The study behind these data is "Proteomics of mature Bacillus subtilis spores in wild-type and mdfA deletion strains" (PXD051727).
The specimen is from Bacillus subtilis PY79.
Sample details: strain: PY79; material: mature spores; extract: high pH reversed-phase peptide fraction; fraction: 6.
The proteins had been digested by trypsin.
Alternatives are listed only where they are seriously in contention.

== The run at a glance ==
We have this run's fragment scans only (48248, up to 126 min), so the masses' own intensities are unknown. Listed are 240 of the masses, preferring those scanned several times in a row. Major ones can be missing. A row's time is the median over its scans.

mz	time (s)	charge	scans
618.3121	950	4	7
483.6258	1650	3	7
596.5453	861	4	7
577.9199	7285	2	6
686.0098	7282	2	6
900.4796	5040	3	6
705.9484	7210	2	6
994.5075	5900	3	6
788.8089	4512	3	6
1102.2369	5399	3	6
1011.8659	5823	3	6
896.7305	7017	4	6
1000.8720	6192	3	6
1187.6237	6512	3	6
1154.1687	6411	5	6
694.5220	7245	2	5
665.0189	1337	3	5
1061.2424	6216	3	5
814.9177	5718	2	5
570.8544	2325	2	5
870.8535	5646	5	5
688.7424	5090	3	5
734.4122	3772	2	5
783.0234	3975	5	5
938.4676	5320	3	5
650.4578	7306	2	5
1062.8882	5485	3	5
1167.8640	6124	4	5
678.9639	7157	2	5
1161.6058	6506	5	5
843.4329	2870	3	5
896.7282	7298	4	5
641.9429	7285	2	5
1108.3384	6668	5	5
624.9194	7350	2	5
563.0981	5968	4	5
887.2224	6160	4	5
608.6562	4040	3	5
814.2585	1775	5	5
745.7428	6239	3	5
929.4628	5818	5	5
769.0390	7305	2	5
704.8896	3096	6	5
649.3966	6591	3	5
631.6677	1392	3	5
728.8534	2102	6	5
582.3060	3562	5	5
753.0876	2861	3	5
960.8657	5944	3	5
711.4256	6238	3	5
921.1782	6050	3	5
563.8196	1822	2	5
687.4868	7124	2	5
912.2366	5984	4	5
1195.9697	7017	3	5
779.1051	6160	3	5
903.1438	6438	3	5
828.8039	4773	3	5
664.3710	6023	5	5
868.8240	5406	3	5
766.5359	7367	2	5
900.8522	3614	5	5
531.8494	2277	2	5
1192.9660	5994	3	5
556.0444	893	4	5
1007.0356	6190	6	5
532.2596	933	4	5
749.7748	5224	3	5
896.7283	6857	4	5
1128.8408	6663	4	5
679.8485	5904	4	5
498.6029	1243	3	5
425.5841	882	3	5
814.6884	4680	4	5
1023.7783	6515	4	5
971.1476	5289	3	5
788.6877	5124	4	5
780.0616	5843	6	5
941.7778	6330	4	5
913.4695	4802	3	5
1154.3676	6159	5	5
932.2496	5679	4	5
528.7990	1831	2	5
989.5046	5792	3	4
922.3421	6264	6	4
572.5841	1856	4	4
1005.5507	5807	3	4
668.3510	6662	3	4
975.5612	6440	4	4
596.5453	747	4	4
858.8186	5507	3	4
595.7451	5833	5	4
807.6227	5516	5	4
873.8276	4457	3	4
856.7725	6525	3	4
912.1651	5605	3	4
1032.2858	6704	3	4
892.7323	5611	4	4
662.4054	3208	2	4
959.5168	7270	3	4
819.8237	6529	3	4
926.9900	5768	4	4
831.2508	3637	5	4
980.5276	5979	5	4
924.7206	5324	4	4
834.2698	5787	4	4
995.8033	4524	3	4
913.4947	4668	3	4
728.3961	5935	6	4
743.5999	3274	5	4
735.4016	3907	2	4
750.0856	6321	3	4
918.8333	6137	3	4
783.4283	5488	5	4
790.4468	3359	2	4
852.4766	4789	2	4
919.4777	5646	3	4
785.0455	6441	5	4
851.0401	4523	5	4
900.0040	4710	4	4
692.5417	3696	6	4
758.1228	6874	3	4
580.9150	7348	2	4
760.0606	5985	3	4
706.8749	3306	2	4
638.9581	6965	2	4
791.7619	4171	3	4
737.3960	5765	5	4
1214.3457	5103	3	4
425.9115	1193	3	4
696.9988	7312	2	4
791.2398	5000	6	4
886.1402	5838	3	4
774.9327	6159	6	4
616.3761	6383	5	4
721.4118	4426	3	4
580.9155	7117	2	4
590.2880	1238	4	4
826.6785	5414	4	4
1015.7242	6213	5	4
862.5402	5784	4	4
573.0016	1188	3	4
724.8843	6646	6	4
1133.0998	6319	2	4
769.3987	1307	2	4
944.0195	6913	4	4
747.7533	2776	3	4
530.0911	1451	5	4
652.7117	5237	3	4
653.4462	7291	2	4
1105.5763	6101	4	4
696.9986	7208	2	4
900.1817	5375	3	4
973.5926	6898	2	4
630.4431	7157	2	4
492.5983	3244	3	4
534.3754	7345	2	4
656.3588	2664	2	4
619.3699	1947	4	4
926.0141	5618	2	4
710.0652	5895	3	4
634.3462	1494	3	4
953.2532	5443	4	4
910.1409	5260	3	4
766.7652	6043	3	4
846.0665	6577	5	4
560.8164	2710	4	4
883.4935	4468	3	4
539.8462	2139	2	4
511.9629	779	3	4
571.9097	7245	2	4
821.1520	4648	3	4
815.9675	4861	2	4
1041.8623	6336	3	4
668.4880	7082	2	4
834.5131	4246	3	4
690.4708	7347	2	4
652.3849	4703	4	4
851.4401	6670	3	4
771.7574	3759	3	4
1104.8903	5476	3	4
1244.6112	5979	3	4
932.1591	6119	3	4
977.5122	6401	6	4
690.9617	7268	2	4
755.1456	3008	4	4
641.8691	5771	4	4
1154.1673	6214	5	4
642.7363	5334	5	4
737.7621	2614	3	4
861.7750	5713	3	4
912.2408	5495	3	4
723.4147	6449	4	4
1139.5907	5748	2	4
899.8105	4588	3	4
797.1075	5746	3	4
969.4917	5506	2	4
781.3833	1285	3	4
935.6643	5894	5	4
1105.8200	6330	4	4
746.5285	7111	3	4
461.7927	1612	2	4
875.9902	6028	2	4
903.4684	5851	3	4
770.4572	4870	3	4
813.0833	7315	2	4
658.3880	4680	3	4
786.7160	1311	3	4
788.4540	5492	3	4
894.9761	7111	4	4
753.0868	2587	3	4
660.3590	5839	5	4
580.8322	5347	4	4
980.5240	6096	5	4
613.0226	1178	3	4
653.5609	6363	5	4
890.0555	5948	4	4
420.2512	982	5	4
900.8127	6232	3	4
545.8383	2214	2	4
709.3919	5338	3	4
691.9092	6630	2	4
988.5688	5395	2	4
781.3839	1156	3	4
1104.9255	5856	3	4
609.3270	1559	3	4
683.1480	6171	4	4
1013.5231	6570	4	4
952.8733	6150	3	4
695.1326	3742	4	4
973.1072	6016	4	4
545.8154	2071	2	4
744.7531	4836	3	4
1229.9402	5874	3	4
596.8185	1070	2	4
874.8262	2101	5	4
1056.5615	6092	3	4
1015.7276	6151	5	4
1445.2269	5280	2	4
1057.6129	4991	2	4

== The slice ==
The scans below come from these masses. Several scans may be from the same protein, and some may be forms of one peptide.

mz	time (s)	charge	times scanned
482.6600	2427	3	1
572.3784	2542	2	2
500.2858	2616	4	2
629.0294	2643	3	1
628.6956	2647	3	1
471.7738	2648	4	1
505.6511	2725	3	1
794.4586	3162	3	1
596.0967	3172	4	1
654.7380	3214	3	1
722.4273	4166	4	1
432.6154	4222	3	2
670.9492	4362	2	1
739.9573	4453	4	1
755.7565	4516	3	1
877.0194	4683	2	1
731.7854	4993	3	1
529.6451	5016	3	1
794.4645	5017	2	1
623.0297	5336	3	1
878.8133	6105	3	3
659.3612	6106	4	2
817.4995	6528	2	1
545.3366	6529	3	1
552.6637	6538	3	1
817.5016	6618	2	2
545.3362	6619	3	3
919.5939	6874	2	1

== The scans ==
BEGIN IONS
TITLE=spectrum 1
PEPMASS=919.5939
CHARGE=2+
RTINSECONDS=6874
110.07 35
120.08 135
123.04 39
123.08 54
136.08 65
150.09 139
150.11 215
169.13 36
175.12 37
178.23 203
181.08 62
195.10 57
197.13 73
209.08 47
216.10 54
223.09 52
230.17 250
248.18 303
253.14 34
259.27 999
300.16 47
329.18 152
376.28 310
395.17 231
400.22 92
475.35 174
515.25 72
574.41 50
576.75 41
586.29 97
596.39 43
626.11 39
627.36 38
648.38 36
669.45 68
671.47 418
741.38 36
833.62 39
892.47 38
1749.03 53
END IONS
Peptide call: none found

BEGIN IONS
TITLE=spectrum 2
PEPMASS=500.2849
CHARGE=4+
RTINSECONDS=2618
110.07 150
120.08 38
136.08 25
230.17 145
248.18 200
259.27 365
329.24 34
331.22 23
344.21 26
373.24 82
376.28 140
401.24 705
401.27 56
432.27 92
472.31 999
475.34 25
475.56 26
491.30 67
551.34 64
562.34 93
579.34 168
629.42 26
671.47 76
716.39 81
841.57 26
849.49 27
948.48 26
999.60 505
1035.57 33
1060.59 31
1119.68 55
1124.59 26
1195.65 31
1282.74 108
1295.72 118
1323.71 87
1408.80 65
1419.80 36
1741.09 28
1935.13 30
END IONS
Peptide call: [TMT6plex]-TTFYSK[TMT6plex]VEEGK[TMT6plex] with a sodium ion in place of a proton (+21.982 Da) (unlocalised)
ID confidence: 40%
From: Helix-turn-helix domain-containing protein (SC09_contig10orf00007, A0A0D1IL32), if the peptide is right
Assigned peaks:
120.08  imm(F)
136.08  imm(Y)
230.17  intact tag
331.22  b1+
376.28  y1+
432.27  b2+
551.34  a3+
562.34  y3+
579.34  b3+

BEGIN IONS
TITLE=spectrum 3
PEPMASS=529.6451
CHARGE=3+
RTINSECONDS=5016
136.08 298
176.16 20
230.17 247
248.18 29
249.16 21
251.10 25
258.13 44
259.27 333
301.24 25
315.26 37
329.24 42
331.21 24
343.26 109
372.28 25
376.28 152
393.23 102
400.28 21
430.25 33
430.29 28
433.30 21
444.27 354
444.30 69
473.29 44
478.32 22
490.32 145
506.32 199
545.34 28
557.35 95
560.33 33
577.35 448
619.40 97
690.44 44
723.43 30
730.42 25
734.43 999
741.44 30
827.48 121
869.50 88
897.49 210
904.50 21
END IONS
Peptide call: [TMT6plex]-YLIDYLSNK[TMT6plex]
ID confidence: 99%
From: Carboxypeptidase 1 (ypwA, P50848)
Assigned peaks:
136.08  imm(Y)
230.17  intact tag
376.28  y1+
393.23  b1+
473.29  y2-NH3+
478.32  a2+
490.32  y2+
506.32  b2+
560.33  y3-NH3+
577.35  y3+
619.40  b3+
690.44  y4+
734.43  b4+
869.50  a5+
897.49  b5+

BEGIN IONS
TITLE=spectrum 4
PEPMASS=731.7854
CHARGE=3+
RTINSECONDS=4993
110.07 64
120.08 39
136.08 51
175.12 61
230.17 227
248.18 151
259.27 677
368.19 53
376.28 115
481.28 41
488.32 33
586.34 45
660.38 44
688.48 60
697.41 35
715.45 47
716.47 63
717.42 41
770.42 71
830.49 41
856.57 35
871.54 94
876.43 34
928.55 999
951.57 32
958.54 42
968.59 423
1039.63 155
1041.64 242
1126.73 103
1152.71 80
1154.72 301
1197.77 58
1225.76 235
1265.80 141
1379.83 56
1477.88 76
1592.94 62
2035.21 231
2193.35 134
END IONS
Peptide call: [TMT6plex]-EK[TMT6plex]PDILAPGVNIISLR
ID confidence: 99%
From: Serine protease AprX (aprX, O31788)
Assigned peaks:
175.12  y1+
230.17  intact tag
368.19  internal PGVN
481.28  internal PGVNI
488.32  y4+
688.48  a2+
715.45  y6+
716.47  b2+
871.54  y8+
928.55  b4+
951.57  y9-NH3+
968.59  y9+
1039.63  y10+
1041.64  b5+
1126.73  a6+
1152.71  y11+
1154.72  b6+
1197.77  a7+
1225.76  b7+
1265.80  y12+
1379.83  b9+
1477.88  y14+
1592.94  b11+
2193.35  parent+

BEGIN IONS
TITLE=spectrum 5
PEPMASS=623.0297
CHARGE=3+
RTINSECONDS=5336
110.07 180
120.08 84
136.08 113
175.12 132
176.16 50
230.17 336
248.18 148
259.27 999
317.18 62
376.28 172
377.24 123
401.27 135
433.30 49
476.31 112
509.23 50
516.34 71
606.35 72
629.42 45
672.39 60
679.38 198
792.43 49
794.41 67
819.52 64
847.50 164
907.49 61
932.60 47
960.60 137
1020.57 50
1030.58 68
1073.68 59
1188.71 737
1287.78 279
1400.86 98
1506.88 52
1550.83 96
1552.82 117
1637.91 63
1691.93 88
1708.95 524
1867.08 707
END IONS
Peptide call: [TMT6plex]-MK[TMT6plex]ELIDVLYER
ID confidence: 99%
From: Carboxypeptidase 1 (ypwA, P50848)
Assigned peaks:
136.08  imm(Y)
175.12  y1+
230.17  intact tag
679.38  y5+
794.41  y6+
819.52  a3+
907.49  y7+
932.60  a4+
960.60  b4+
1020.57  y8+
1073.68  b5+
1188.71  b6+
1287.78  b7+
1400.86  b8+
1506.88  y10+
1867.08  parent+

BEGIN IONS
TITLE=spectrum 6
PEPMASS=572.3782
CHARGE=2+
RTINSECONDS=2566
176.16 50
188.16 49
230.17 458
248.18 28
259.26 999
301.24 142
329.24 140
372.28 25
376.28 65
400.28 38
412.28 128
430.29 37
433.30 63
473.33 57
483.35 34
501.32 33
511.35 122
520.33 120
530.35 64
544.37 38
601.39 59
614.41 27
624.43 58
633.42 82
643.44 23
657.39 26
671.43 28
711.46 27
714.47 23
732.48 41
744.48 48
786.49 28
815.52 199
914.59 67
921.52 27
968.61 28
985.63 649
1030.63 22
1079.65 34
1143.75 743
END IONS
Peptide call: [TMT6plex]-VATIPGK[TMT6plex]
ID confidence: 65%
Alternatives: [TMT6plex]-AVTIPGK[TMT6plex] (prob. 5%)
The order of two neighbouring residues is in doubt.
Assigned peaks, assuming the first:
230.17  intact tag
301.24  a1+
329.24  b1+
372.28  a2+
376.28  y1+
400.28  b2+
433.30  y2+
473.33  a3+
501.32  b3+
530.35  y3+
614.41  b4+
643.44  y4+
711.46  b5+
744.48  y5+
815.52  y6+
1143.75  parent+

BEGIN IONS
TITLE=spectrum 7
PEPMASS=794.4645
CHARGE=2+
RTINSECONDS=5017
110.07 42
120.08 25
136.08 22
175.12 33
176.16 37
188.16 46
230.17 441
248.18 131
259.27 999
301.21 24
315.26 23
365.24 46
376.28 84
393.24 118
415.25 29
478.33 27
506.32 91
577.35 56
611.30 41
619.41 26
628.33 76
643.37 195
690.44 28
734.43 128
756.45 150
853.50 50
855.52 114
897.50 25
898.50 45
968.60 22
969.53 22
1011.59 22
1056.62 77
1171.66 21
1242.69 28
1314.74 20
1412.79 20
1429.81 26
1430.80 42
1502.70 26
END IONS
Peptide call: [TMT6plex]-YLIDYLSNK[TMT6plex] selected as M+1
ID confidence: 99%
From: Carboxypeptidase 1 (ypwA, P50848)
Assigned peaks:
136.08  imm(Y)
230.17  intact tag
365.24  a1+
376.28  y1+
393.24  b1+
478.33  a2+
506.32  b2+
577.35  y3+
619.41  b3+
690.44  y4+
734.43  b4+
853.50  y5+
897.50  b5+
898.50  b5+ isotope

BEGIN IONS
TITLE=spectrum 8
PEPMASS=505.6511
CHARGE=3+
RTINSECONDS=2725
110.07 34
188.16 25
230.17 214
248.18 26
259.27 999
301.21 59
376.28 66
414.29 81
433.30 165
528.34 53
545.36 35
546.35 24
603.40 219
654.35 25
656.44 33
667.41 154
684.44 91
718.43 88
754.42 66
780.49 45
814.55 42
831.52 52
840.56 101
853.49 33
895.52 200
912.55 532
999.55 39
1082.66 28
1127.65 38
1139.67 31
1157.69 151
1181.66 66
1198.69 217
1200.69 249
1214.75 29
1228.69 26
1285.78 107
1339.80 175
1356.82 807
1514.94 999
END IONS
Peptide call: [TMT6plex]-ALNRLDVAGK[TMT6plex]
ID confidence: 99%
From: ATP synthase epsilon chain (atpC, P37812)
Assigned peaks:
230.17  intact tag
301.21  b1+
376.28  y1+
414.29  b2+
433.30  y2+
528.34  b3+
603.40  y4+
656.44  a4+
667.41  b4-NH3+
684.44  b4+
718.43  y5+
780.49  b5-NH3+
831.52  y6+
895.52  b6-NH3+
912.55  b6+
1082.66  b8+
1139.67  b9+
1214.75  y9+
1514.94  parent+

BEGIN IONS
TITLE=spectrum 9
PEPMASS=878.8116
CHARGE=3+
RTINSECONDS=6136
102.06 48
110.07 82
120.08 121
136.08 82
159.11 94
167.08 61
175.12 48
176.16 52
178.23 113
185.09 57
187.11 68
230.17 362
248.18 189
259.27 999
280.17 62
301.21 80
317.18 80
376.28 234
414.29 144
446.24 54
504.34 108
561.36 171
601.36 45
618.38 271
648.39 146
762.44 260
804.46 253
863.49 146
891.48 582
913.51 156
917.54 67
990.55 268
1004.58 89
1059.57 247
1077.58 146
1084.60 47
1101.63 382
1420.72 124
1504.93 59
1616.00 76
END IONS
Peptide call: [TMT6plex]-AIFSNEVSVEDLPSLWNQK[TMT6plex]
ID confidence: 99%
From: Carboxypeptidase 1 (ypwA, P50848)
Assigned peaks:
102.06  imm(E)
120.08  imm(F)
159.11  internal VS-CO
167.08  internal PS-H2O
185.09  internal PS
187.11  internal VS
230.17  intact tag
301.21  b1+
376.28  y1+
414.29  b2+
504.34  y2+
561.36  b3+
601.36  y3-NH3+
618.38  y3+
648.39  b4+
762.44  b5+
804.46  y4+
863.49  a6+
891.48  b6+
917.54  y5+
990.55  b7+
1004.58  y6+
1059.57  b8-H2O+
1077.58  b8+
1084.60  y7-NH3+
1101.63  y7+
1420.72  b11+

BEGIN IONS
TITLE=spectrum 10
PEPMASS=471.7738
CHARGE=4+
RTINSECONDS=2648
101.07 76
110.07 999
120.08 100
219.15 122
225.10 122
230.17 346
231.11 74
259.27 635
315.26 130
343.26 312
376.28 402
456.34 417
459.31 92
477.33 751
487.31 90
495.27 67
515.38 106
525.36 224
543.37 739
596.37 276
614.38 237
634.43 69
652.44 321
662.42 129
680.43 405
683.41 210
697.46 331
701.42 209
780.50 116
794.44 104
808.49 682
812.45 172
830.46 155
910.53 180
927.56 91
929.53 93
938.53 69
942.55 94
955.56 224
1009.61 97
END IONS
Peptide call: [TMT6plex]-ILSHQFVESHTK[TMT6plex]
ID confidence: 99%
From: Uncharacterized protein YpeP (ypeP, P54164)
Assigned peaks:
101.07  imm(Q)
110.07  imm(H)
120.08  imm(F)
225.10  internal SH
230.17  intact tag
315.26  a1+
343.26  b1+
376.28  y1+
456.34  b2+
459.31  y2-H2O+
477.33  y2+
515.38  a3+
525.36  b3-H2O+
543.37  b3+
596.37  y3-H2O+
614.38  y3+
652.44  a4+
662.42  b4-H2O+
680.43  b4+
683.41  y4-H2O+
701.42  y4+
780.50  a5+
808.49  b5+
812.45  y5-H2O+
830.46  y5+
927.56  a6+
929.53  y6+
938.53  b6-NH3+
942.55  parent++
955.56  b6+

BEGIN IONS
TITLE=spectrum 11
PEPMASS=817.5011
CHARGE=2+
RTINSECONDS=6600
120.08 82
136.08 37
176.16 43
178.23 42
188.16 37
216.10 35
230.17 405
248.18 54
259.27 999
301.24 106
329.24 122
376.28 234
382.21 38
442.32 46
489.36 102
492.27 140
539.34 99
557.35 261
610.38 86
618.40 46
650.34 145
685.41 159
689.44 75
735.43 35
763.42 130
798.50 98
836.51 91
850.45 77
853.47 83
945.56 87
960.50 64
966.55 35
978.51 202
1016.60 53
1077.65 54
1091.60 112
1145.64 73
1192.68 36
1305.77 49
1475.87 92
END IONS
Peptide call: [TMT6plex]-VLDQLFAELK[TMT6plex]
ID confidence: 99%
From: Carboxypeptidase 1 (ypwA, P50848)
Assigned peaks:
120.08  imm(F)
230.17  intact tag
301.24  a1+
329.24  b1+
376.28  y1+
442.32  b2+
489.36  y2+
539.34  b3-H2O+
557.35  b3+
618.40  y3+
685.41  b4+
689.44  y4+
798.50  b5+
836.51  y5+
945.56  b6+
1016.60  b7+
1077.65  y7+
1145.64  b8+
1192.68  y8+
1305.77  y9+

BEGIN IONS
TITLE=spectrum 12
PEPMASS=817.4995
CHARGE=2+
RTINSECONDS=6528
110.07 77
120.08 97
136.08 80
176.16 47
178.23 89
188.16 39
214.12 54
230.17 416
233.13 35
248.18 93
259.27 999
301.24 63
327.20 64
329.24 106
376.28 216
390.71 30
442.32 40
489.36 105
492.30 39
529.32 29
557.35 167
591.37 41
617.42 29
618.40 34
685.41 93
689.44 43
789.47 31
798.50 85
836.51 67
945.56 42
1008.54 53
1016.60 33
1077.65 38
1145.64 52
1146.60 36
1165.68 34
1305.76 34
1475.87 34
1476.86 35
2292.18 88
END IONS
The same precursor as scan 11. Shared peaks include scan 11's b8+, y1+, y2+, y3+, y4+, y5+, y7+ and y9+.
Peptide call: [TMT6plex]-VLDQLFAELK[TMT6plex]
ID confidence: 99%
From: Carboxypeptidase 1 (ypwA, P50848)
Assigned peaks:
120.08  imm(F)
230.17  intact tag
301.24  a1+
329.24  b1+
376.28  y1+
442.32  b2+
489.36  y2+
557.35  b3+
618.40  y3+
685.41  b4+
689.44  y4+
798.50  b5+
836.51  y5+
945.56  b6+
1016.60  b7+
1077.65  y7+
1145.64  b8+
1305.76  y9+

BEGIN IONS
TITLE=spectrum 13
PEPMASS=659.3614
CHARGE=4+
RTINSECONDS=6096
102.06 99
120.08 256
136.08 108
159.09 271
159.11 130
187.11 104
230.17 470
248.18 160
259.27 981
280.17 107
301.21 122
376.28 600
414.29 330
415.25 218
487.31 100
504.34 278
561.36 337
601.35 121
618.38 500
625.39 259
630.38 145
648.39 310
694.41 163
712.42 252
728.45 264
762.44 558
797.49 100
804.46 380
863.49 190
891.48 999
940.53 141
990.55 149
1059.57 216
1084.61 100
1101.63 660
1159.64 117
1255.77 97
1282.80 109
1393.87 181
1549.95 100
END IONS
The same neutral mass as scan 9, in a different charge state. The peaks in common include that scan's b5+, b6+, b7+, y1+, y2+, y3+, y4+ and y7+.
Peptide call: [TMT6plex]-AIFSNEVSVEDLPSLWNQK[TMT6plex]
ID confidence: 99%
From: Carboxypeptidase 1 (ypwA, P50848)
Assigned peaks:
102.06  imm(E)
120.08  imm(F)
159.09  imm(W)
159.11  internal VS-CO
187.11  internal VS
230.17  intact tag
301.21  b1+
376.28  y1+
414.29  b2+
487.31  y2-NH3+
504.34  y2+
561.36  b3+
601.35  y3-NH3+
618.38  y3+
630.38  b4-H2O+
648.39  b4+
762.44  b5+
804.46  y4+
863.49  a6+
891.48  b6+
990.55  b7+
1059.57  b8-H2O+
1084.61  y7-NH3+
1101.63  y7+

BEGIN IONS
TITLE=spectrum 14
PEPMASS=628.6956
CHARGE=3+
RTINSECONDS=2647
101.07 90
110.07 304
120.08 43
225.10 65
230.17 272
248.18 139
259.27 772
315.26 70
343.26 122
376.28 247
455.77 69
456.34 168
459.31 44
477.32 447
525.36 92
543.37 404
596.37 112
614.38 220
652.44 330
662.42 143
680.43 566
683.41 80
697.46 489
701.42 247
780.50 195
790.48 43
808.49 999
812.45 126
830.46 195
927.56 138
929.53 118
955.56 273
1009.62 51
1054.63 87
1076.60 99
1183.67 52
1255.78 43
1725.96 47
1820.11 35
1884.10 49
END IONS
Same neutral mass as scan 10, at another charge and at about the same time. Recurring here: that scan's b5+, b6+, y1+, y2+, y3+, y4+, y5+ and y6+.
Peptide call: [TMT6plex]-ILSHQFVESHTK[TMT6plex]
ID confidence: 99%
From: Uncharacterized protein YpeP (ypeP, P54164)
Assigned peaks:
101.07  imm(Q)
110.07  imm(H)
120.08  imm(F)
225.10  internal SH
230.17  intact tag
315.26  a1+
343.26  b1+
376.28  y1+
456.34  b2+
459.31  y2-H2O+
477.32  y2+
525.36  b3-H2O+
543.37  b3+
596.37  y3-H2O+
614.38  y3+
652.44  a4+
662.42  b4-H2O+
680.43  b4+
683.41  y4-H2O+
701.42  y4+
780.50  a5+
790.48  b5-H2O+
808.49  b5+
812.45  y5-H2O+
830.46  y5+
927.56  a6+
929.53  y6+
955.56  b6+
1054.63  b7+
1076.60  y7+
1183.67  b8+

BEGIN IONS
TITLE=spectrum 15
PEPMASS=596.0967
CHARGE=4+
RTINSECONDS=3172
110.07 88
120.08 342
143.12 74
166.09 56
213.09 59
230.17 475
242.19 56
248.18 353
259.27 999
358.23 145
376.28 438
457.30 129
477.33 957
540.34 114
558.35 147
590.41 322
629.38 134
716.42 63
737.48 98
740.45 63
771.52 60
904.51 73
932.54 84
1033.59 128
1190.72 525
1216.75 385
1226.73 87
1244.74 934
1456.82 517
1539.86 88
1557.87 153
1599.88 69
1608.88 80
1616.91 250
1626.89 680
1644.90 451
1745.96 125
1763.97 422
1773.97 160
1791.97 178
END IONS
Peptide call: [TMT6plex]-QVTASGNK[TMT6plex]PDTSFITK[TMT6plex]
ID confidence: 50%
Alternatives: [TMT6plex]-QVTASGNK[TMT6plex]PDTSFLTK[TMT6plex] (prob. 50%)
These differ only by I and L, which have the same mass.
From: Carboxypeptidase 1 (ypwA, P50848)
Assigned peaks, assuming the first:
120.08  imm(F)
213.09  internal PD
230.17  intact tag
358.23  b1+
376.28  y1+
457.30  b2+
477.33  y2+
540.34  b3-H2O+
558.35  b3+
590.41  y3+
629.38  b4+
716.42  b5+
737.48  y4+
1216.75  a8+
1226.73  b8-H2O+
1244.74  b8+
1456.82  b10+
1539.86  b11-H2O+
1557.87  b11+
1616.91  a12+
1626.89  b12-H2O+
1644.90  b12+
1763.97  a13+
1773.97  b13-H2O+
1791.97  b13+

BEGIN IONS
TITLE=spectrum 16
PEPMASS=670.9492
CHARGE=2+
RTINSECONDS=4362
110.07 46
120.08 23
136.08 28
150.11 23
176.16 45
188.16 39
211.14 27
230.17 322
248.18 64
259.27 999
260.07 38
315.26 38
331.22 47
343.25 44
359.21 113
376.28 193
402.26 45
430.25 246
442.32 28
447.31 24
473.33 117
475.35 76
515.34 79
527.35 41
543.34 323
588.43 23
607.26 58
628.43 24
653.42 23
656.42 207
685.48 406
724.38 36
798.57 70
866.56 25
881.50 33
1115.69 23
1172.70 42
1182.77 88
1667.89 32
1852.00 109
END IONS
Peptide call: [TMT6plex]-EAIIPLVK[TMT6plex]
ID confidence: 99%
From: Carboxypeptidase 1 (ypwA, P50848)
Assigned peaks:
211.14  internal IP
230.17  intact tag
331.22  a1+
359.21  b1+
376.28  y1+
402.26  a2+
430.25  b2+
475.35  y2+
515.34  a3+
543.34  b3+
588.43  y3+
628.43  a4+
656.42  b4+
685.48  y4+
798.57  y5+
866.56  b6+

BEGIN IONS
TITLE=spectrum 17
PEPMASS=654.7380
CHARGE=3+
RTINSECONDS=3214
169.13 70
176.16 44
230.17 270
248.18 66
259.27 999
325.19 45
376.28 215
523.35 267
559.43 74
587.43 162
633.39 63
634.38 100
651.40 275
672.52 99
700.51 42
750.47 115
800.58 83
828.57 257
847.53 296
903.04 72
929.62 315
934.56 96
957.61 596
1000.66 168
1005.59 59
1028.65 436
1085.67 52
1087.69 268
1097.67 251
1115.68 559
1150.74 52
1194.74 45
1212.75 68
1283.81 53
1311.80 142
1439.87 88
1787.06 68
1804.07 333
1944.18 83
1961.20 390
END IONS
Peptide call: [TMT6plex]-K[TMT6plex]IQEASPVQFK[TMT6plex]
ID confidence: 99%
From: Carboxypeptidase 1 (ypwA, P50848)
Assigned peaks:
230.17  intact tag
325.19  internal PVQ
376.28  y1+
523.35  y2+
559.43  a1+
587.43  b1+
633.39  y3-H2O+
634.38  y3-NH3+
651.40  y3+
672.52  a2+
700.51  b2+
750.47  y4+
800.58  a3+
828.57  b3+
847.53  y5+
929.62  a4+
934.56  y6+
957.61  b4+
1000.66  a5+
1005.59  y7+
1028.65  b5+
1087.69  a6+
1097.67  b6-H2O+
1115.68  b6+
1194.74  b7-H2O+
1212.75  b7+
1283.81  a8+
1311.80  b8+
1439.87  b9+

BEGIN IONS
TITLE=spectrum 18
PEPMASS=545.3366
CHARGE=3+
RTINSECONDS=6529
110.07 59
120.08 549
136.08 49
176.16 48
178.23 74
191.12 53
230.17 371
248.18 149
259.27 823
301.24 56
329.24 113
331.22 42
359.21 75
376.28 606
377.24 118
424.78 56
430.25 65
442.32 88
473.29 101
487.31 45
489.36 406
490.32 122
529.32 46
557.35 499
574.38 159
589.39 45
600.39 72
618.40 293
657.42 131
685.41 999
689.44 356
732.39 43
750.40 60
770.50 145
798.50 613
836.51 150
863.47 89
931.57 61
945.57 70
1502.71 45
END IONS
The same neutral mass as scan 11, at another charge. The peaks in common include scan 11's b4+, b5+, b6+, y1+, y2+, y3+, y4+ and y5+.
Peptide call: [TMT6plex]-VLDQLFAELK[TMT6plex]
ID confidence: 99%
From: Carboxypeptidase 1 (ypwA, P50848)
Assigned peaks:
120.08  imm(F)
230.17  intact tag
301.24  a1+
329.24  b1+
376.28  y1+
442.32  b2+
489.36  y2+
557.35  b3+
600.39  y3-H2O+
618.40  y3+
657.42  a4+
685.41  b4+
689.44  y4+
770.50  a5+
798.50  b5+
836.51  y5+
945.57  b6+

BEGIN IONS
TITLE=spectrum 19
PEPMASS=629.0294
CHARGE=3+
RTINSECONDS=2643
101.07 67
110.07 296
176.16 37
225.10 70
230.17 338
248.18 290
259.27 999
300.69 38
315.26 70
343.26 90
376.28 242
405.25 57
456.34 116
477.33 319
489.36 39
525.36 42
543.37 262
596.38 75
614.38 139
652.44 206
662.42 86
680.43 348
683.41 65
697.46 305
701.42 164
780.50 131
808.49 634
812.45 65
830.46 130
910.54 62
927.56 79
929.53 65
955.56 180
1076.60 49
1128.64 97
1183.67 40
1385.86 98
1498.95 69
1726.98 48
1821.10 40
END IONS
Peptide call: [TMT6plex]-ILSHQFVESHTK[TMT6plex] selected as M+1
ID confidence: 99%
From: Uncharacterized protein YpeP (ypeP, P54164)
Assigned peaks:
101.07  imm(Q)
110.07  imm(H)
225.10  internal SH
230.17  intact tag
315.26  a1+
343.26  b1+
376.28  y1+
456.34  b2+
477.33  y2+
525.36  b3-H2O+
543.37  b3+
596.38  y3-H2O+
614.38  y3+
652.44  a4+
662.42  b4-H2O+
680.43  b4+
683.41  y4-H2O+
701.42  y4+
780.50  a5+
808.49  b5+
812.45  y5-H2O+
830.46  y5+
927.56  a6+
929.53  y6+
955.56  b6+
1076.60  y7+
1183.67  b8+

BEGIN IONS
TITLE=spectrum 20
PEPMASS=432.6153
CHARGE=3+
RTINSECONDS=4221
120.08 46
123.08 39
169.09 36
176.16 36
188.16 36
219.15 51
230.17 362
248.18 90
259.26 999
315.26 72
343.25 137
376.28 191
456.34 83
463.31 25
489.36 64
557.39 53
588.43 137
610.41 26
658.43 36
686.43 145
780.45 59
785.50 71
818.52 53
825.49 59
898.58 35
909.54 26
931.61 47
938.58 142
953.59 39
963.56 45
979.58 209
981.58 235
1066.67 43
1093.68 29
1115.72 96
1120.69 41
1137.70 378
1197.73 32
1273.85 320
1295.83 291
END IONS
Peptide call: [TMT6plex]-LLTTVYK[TMT6plex]
ID confidence: 90%
From: Uncharacterized protein (P5658_15000, A0AC61YVD3)
Assigned peaks:
230.17  intact tag
315.26  a1+
343.25  b1+
376.28  y1+
456.34  b2+
557.39  b3+
658.43  b4+
953.59  y6+
1295.83  parent+

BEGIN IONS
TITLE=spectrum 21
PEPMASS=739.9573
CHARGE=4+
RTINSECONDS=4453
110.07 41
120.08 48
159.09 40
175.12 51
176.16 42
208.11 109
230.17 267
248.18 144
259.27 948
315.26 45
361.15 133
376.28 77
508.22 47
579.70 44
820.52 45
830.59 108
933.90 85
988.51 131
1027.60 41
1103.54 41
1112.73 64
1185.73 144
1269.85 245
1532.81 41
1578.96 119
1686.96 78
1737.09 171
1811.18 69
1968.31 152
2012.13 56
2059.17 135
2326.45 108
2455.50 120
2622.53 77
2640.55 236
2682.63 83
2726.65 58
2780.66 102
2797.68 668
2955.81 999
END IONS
Peptide call: [TMT6plex]-K[TMT6plex]K[TMT6plex]PLDIIK[TMT6plex]DATGEELNVR selected as M+1
ID confidence: 90%
From: Carboxypeptidase 1 (ypwA, P50848)
Assigned peaks:
175.12  y1+
230.17  intact tag
988.51  y9+
1103.54  y10+
1269.85  b5+
1686.96  y13+
1968.31  b9+
2012.13  y16+
2326.45  b13+
2455.50  b14+
2682.63  b16+
2955.81  parent+

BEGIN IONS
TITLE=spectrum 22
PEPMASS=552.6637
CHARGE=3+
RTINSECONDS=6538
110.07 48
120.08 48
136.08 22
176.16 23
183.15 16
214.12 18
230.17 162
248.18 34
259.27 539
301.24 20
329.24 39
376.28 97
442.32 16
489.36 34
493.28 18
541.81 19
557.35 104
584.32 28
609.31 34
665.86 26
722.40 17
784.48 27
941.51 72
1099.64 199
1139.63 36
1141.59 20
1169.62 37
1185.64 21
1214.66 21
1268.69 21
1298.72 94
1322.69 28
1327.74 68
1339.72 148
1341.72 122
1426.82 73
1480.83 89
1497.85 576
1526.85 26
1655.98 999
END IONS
Against scan 18, this peptide measures about 21.98 Da heavier. Recurring here: scan 18's b1+, b2+, b3+, y1+ and y2+.
Peptide call: [TMT6plex]-VLDQLFAELK[TMT6plex] with a sodium ion in place of a proton (+21.982 Da); the site is not settled
ID confidence: 90%
From: Carboxypeptidase 1 (ypwA, P50848)
Assigned peaks:
120.08  imm(F)
230.17  intact tag
301.24  a1+
329.24  b1+
376.28  y1+
442.32  b2+
489.36  y2+
541.81  y7-NH3++
557.35  b3+
1099.64  y7+
1214.66  y8+
1327.74  y9+
1655.98  parent+

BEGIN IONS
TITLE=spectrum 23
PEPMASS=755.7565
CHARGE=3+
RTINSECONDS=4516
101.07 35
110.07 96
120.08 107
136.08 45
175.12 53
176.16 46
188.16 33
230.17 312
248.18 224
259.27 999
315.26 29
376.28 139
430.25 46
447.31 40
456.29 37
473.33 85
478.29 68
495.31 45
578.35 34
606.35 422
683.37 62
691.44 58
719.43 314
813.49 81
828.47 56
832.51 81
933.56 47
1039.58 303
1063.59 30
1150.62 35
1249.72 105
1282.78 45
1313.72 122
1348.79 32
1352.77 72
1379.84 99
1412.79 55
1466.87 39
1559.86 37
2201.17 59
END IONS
Peptide call: [TMT6plex]-TFQIITTQPELM[Oxidation]VETIR
ID confidence: 90%
From: UPF0750 membrane protein YdeO (ydeO, P96672)
Assigned peaks:
101.07  imm(Q)
120.08  imm(F)
175.12  y1+
230.17  intact tag
478.29  b2+
578.35  a3+
606.35  b3+
691.44  a4+
719.43  b4+
813.49  y7-CH4SO+
832.51  b5+
933.56  b6+
1039.58  y9-CH4SO+

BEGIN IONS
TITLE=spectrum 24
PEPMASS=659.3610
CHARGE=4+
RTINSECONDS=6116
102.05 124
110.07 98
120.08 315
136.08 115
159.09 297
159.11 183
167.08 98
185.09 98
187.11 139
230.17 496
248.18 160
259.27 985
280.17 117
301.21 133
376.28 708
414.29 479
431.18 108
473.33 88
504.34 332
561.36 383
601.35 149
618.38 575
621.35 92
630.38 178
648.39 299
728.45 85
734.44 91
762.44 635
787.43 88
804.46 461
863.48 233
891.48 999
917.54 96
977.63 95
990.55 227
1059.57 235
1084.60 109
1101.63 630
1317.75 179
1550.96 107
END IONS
Same precursor as scan 13 and at about the same time. Recurring here: scan 13's b5+, b6+, b7+, y1+, y2+, y3+, y4+ and y7+.
Peptide call: [TMT6plex]-AIFSNEVSVEDLPSLWNQK[TMT6plex]
ID confidence: 99%
From: Carboxypeptidase 1 (ypwA, P50848)
Assigned peaks:
102.05  imm(E)
120.08  imm(F)
159.09  imm(W)
159.11  internal VS-CO
167.08  internal PS-H2O
185.09  internal PS
187.11  internal VS
230.17  intact tag
301.21  b1+
376.28  y1+
414.29  b2+
431.18  internal SVED
504.34  y2+
561.36  b3+
601.35  y3-NH3+
618.38  y3+
630.38  b4-H2O+
648.39  b4+
734.44  a5+
762.44  b5+
787.43  y4-NH3+
804.46  y4+
863.48  a6+
891.48  b6+
917.54  y5+
990.55  b7+
1059.57  b8-H2O+
1084.60  y7-NH3+
1101.63  y7+

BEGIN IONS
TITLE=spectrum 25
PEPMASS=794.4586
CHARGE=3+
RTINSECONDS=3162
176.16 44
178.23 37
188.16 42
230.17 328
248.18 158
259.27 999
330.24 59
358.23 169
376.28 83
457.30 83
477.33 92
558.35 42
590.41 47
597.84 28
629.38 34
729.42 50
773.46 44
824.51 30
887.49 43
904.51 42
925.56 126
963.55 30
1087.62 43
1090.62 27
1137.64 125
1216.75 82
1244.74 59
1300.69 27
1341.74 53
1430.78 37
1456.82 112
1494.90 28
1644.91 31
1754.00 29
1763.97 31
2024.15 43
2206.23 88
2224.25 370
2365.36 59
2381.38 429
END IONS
Peptide call: [TMT6plex]-QVTASGNK[TMT6plex]PDTSFITK[TMT6plex]
ID confidence: 50%
Alternatives: [TMT6plex]-QVTASGNK[TMT6plex]PDTSFLTK[TMT6plex] (prob. 50%)
These differ only by I and L, which have the same mass.
From: Carboxypeptidase 1 (ypwA, P50848)
Assigned peaks, assuming the first:
230.17  intact tag
330.24  a1+
358.23  b1+
376.28  y1+
457.30  b2+
477.33  y2+
558.35  b3+
590.41  y3+
629.38  b4+
824.51  y5+
887.49  b7+
925.56  y6+
1137.64  y8+
1216.75  a8+
1244.74  b8+
1456.82  b10+
1494.90  y9+
1644.91  b12+
2024.15  y15+
2381.38  parent+

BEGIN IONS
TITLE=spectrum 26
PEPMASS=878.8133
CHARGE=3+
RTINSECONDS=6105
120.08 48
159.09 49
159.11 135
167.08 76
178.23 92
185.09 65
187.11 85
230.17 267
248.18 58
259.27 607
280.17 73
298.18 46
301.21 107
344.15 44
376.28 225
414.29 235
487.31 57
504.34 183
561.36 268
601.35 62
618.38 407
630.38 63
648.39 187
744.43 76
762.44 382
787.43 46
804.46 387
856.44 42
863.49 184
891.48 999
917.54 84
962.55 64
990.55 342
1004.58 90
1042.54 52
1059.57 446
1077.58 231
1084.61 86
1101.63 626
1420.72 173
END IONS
Same neutral mass as scan 13, at another charge and at about the same time. Shared peaks include scan 13's b5+, b6+, b7+, y1+, y2+, y3+, y4+ and y7+.
Peptide call: [TMT6plex]-AIFSNEVSVEDLPSLWNQK[TMT6plex]
ID confidence: 99%
From: Carboxypeptidase 1 (ypwA, P50848)
Assigned peaks:
120.08  imm(F)
159.09  imm(W)
159.11  internal VS-CO
167.08  internal PS-H2O
185.09  internal PS
187.11  internal VS
230.17  intact tag
280.17  internal LPS-H2O
298.18  internal LPS
301.21  b1+
344.15  internal VED
376.28  y1+
414.29  b2+
487.31  y2-NH3+
504.34  y2+
561.36  b3+
601.35  y3-NH3+
618.38  y3+
630.38  b4-H2O+
648.39  b4+
744.43  b5-H2O+
762.44  b5+
787.43  y4-NH3+
804.46  y4+
863.49  a6+
891.48  b6+
917.54  y5+
962.55  a7+
990.55  b7+
1004.58  y6+
1059.57  b8-H2O+
1077.58  b8+
1084.61  y7-NH3+
1101.63  y7+
1420.72  b11+

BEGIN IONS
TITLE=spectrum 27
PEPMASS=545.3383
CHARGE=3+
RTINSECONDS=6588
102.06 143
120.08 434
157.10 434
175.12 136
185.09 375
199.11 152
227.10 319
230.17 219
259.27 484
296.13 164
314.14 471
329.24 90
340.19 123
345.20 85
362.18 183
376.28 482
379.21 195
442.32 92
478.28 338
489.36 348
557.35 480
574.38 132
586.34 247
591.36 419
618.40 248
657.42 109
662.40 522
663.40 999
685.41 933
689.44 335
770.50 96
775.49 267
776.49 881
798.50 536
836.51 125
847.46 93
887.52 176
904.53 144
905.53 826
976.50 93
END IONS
The same precursor as scan 18. Recurring here: that scan's b3+, b4+, b5+, y1+, y2+, y3+, y4+ and y5+.
Peptide call: [TMT6plex]-VLDQLFAELK[TMT6plex]
ID confidence: 99%
From: Carboxypeptidase 1 (ypwA, P50848)
Assigned peaks:
102.06  imm(E)
120.08  imm(F)
230.17  intact tag
329.24  b1+
376.28  y1+
442.32  b2+
489.36  y2+
557.35  b3+
618.40  y3+
657.42  a4+
685.41  b4+
689.44  y4+
770.50  a5+
798.50  b5+
836.51  y5+

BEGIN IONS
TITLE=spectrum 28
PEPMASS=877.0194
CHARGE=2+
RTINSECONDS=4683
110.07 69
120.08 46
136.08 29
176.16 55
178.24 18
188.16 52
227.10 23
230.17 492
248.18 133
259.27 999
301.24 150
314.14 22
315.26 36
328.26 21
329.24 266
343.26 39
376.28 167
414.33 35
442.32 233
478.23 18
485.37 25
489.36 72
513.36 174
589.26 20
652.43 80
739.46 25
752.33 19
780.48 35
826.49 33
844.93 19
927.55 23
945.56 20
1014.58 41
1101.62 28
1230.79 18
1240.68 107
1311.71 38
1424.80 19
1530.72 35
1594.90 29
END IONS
Peptide call: [TMT6plex]-VIAPESFQYLK[TMT6plex]
ID confidence: 99%
From: Glucuronoxylanase XynC (xynC, Q6YK37)
Assigned peaks:
120.08  imm(F)
136.08  imm(Y)
227.10  internal PE
230.17  intact tag
301.24  a1+
314.14  internal PES
329.24  b1+
376.28  y1+
414.33  a2+
442.32  b2+
485.37  a3+
489.36  y2+
513.36  b3+
589.26  internal PESFQ
652.43  y3+
739.46  b5+
752.33  internal PESFQY
780.48  y4+
826.49  b6+
927.55  y5+
1014.58  y6+
1101.62  b8+
1240.68  y8+
1311.71  y9+
1424.80  y10+

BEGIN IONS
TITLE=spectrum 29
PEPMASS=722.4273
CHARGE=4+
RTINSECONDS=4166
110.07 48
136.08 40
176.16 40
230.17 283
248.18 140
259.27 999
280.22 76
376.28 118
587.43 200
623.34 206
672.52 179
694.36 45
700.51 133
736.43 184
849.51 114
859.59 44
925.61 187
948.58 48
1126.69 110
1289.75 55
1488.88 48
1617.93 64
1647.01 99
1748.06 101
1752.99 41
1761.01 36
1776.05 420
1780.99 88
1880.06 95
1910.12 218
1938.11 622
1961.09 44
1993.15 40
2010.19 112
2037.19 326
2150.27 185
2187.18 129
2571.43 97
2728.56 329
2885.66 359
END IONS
Peptide call: [TMT6plex]-K[TMT6plex]IPEAEYK[TMT6plex]EYVILC[Carbamidomethyl]SK[TMT6plex]
ID confidence: 99%
From: Carboxypeptidase 1 (ypwA, P50848)
Assigned peaks:
136.08  imm(Y)
230.17  intact tag
376.28  y1+
587.43  b1+
623.34  y3+
672.52  a2+
700.51  b2+
736.43  y4+
849.51  y5+
948.58  y6+
1126.69  b6+
1289.75  b7+
1647.01  b8+
1748.06  a9+
1761.01  y10+
1776.05  b9+
1961.09  y12+
2187.18  y14+

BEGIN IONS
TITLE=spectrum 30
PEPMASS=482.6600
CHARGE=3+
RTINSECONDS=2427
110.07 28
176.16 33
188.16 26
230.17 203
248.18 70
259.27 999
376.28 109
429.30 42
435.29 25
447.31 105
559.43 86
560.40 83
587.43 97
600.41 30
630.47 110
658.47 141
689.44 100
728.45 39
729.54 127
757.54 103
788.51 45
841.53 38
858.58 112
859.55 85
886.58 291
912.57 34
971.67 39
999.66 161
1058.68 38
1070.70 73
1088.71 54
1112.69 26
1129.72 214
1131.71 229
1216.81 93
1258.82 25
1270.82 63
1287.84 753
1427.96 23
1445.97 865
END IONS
Peptide call: [TMT6plex]-K[TMT6plex]AVELAK[TMT6plex]
ID confidence: 99%
From: Carboxypeptidase 1 (ypwA, P50848)
Assigned peaks:
230.17  intact tag
376.28  y1+
429.30  y2-H2O+
447.31  y2+
559.43  a1+
560.40  y3+
587.43  b1+
630.47  a2+
658.47  b2+
689.44  y4+
729.54  a3+
757.54  b3+
788.51  y5+
841.53  y6-H2O+
858.58  a4+
859.55  y6+
886.58  b4+
971.67  a5+
999.66  b5+
1070.70  b6+
1445.97  parent+

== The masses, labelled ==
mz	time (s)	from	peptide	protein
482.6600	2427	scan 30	[TMT6plex]-K[TMT6plex]AVELAK[TMT6plex]	ypwA
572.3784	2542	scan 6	[TMT6plex]-VATIPGK[TMT6plex] (uncertain)	-
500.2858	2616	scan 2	[TMT6plex]-TTFYSK[TMT6plex]VEEGK[TMT6plex] with a sodium ion in place of a proton (+21.982 Da) (unlocalised) (only a guess)	Helix-turn-helix domain-containing protein (A0A0D1IL32), if the peptide is right
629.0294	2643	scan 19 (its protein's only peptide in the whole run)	[TMT6plex]-ILSHQFVESHTK[TMT6plex] selected as M+1	ypeP (rests on one peptide)
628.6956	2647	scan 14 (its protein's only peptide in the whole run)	[TMT6plex]-ILSHQFVESHTK[TMT6plex]	ypeP (rests on one peptide)
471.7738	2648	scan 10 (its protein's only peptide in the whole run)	[TMT6plex]-ILSHQFVESHTK[TMT6plex]	ypeP (rests on one peptide)
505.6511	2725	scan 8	[TMT6plex]-ALNRLDVAGK[TMT6plex]	atpC
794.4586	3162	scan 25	[TMT6plex]-QVTASGNK[TMT6plex]PDTSFITK[TMT6plex] (I or L uncertain)	ypwA
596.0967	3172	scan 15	[TMT6plex]-QVTASGNK[TMT6plex]PDTSFITK[TMT6plex] (I or L uncertain)	ypwA
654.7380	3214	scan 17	[TMT6plex]-K[TMT6plex]IQEASPVQFK[TMT6plex]	ypwA
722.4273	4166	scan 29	[TMT6plex]-K[TMT6plex]IPEAEYK[TMT6plex]EYVILC[Carbamidomethyl]SK[TMT6plex]	ypwA
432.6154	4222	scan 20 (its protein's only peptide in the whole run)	[TMT6plex]-LLTTVYK[TMT6plex]	Uncharacterized protein (A0AC61YVD3) (rests on one peptide)
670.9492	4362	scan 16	[TMT6plex]-EAIIPLVK[TMT6plex]	ypwA
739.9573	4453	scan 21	[TMT6plex]-K[TMT6plex]K[TMT6plex]PLDIIK[TMT6plex]DATGEELNVR selected as M+1	ypwA
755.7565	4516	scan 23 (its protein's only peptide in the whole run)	[TMT6plex]-TFQIITTQPELM[Oxidation]VETIR	ydeO (rests on one peptide)
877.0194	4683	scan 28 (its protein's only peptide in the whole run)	[TMT6plex]-VIAPESFQYLK[TMT6plex]	xynC (rests on one peptide)
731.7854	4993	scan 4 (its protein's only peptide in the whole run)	[TMT6plex]-EK[TMT6plex]PDILAPGVNIISLR	aprX (rests on one peptide)
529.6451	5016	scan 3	[TMT6plex]-YLIDYLSNK[TMT6plex]	ypwA
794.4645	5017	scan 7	[TMT6plex]-YLIDYLSNK[TMT6plex] selected as M+1	ypwA
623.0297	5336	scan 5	[TMT6plex]-MK[TMT6plex]ELIDVLYER	ypwA
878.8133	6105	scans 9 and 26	[TMT6plex]-AIFSNEVSVEDLPSLWNQK[TMT6plex]	ypwA
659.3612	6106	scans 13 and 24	[TMT6plex]-AIFSNEVSVEDLPSLWNQK[TMT6plex]	ypwA
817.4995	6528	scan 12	[TMT6plex]-VLDQLFAELK[TMT6plex]	ypwA
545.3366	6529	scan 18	[TMT6plex]-VLDQLFAELK[TMT6plex]	ypwA
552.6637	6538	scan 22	[TMT6plex]-VLDQLFAELK[TMT6plex] with a sodium ion in place of a proton (+21.982 Da) (unlocalised)	ypwA
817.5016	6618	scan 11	[TMT6plex]-VLDQLFAELK[TMT6plex]	ypwA
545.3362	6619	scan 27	[TMT6plex]-VLDQLFAELK[TMT6plex]	ypwA
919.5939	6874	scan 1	unknown	-

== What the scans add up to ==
- Scans 3, 5, 7, 9, 11, 12, 13, 15, 16, 17, 18, 21, 22, 24, 25, 26, 27, 29 and 30: 10 peptides of Carboxypeptidase 1 (ypwA, P50848). These scans cover residues 63-73, 83-89, 97-112, 169-202, 318-328, 369-387 and 468-494 of its 501 residues.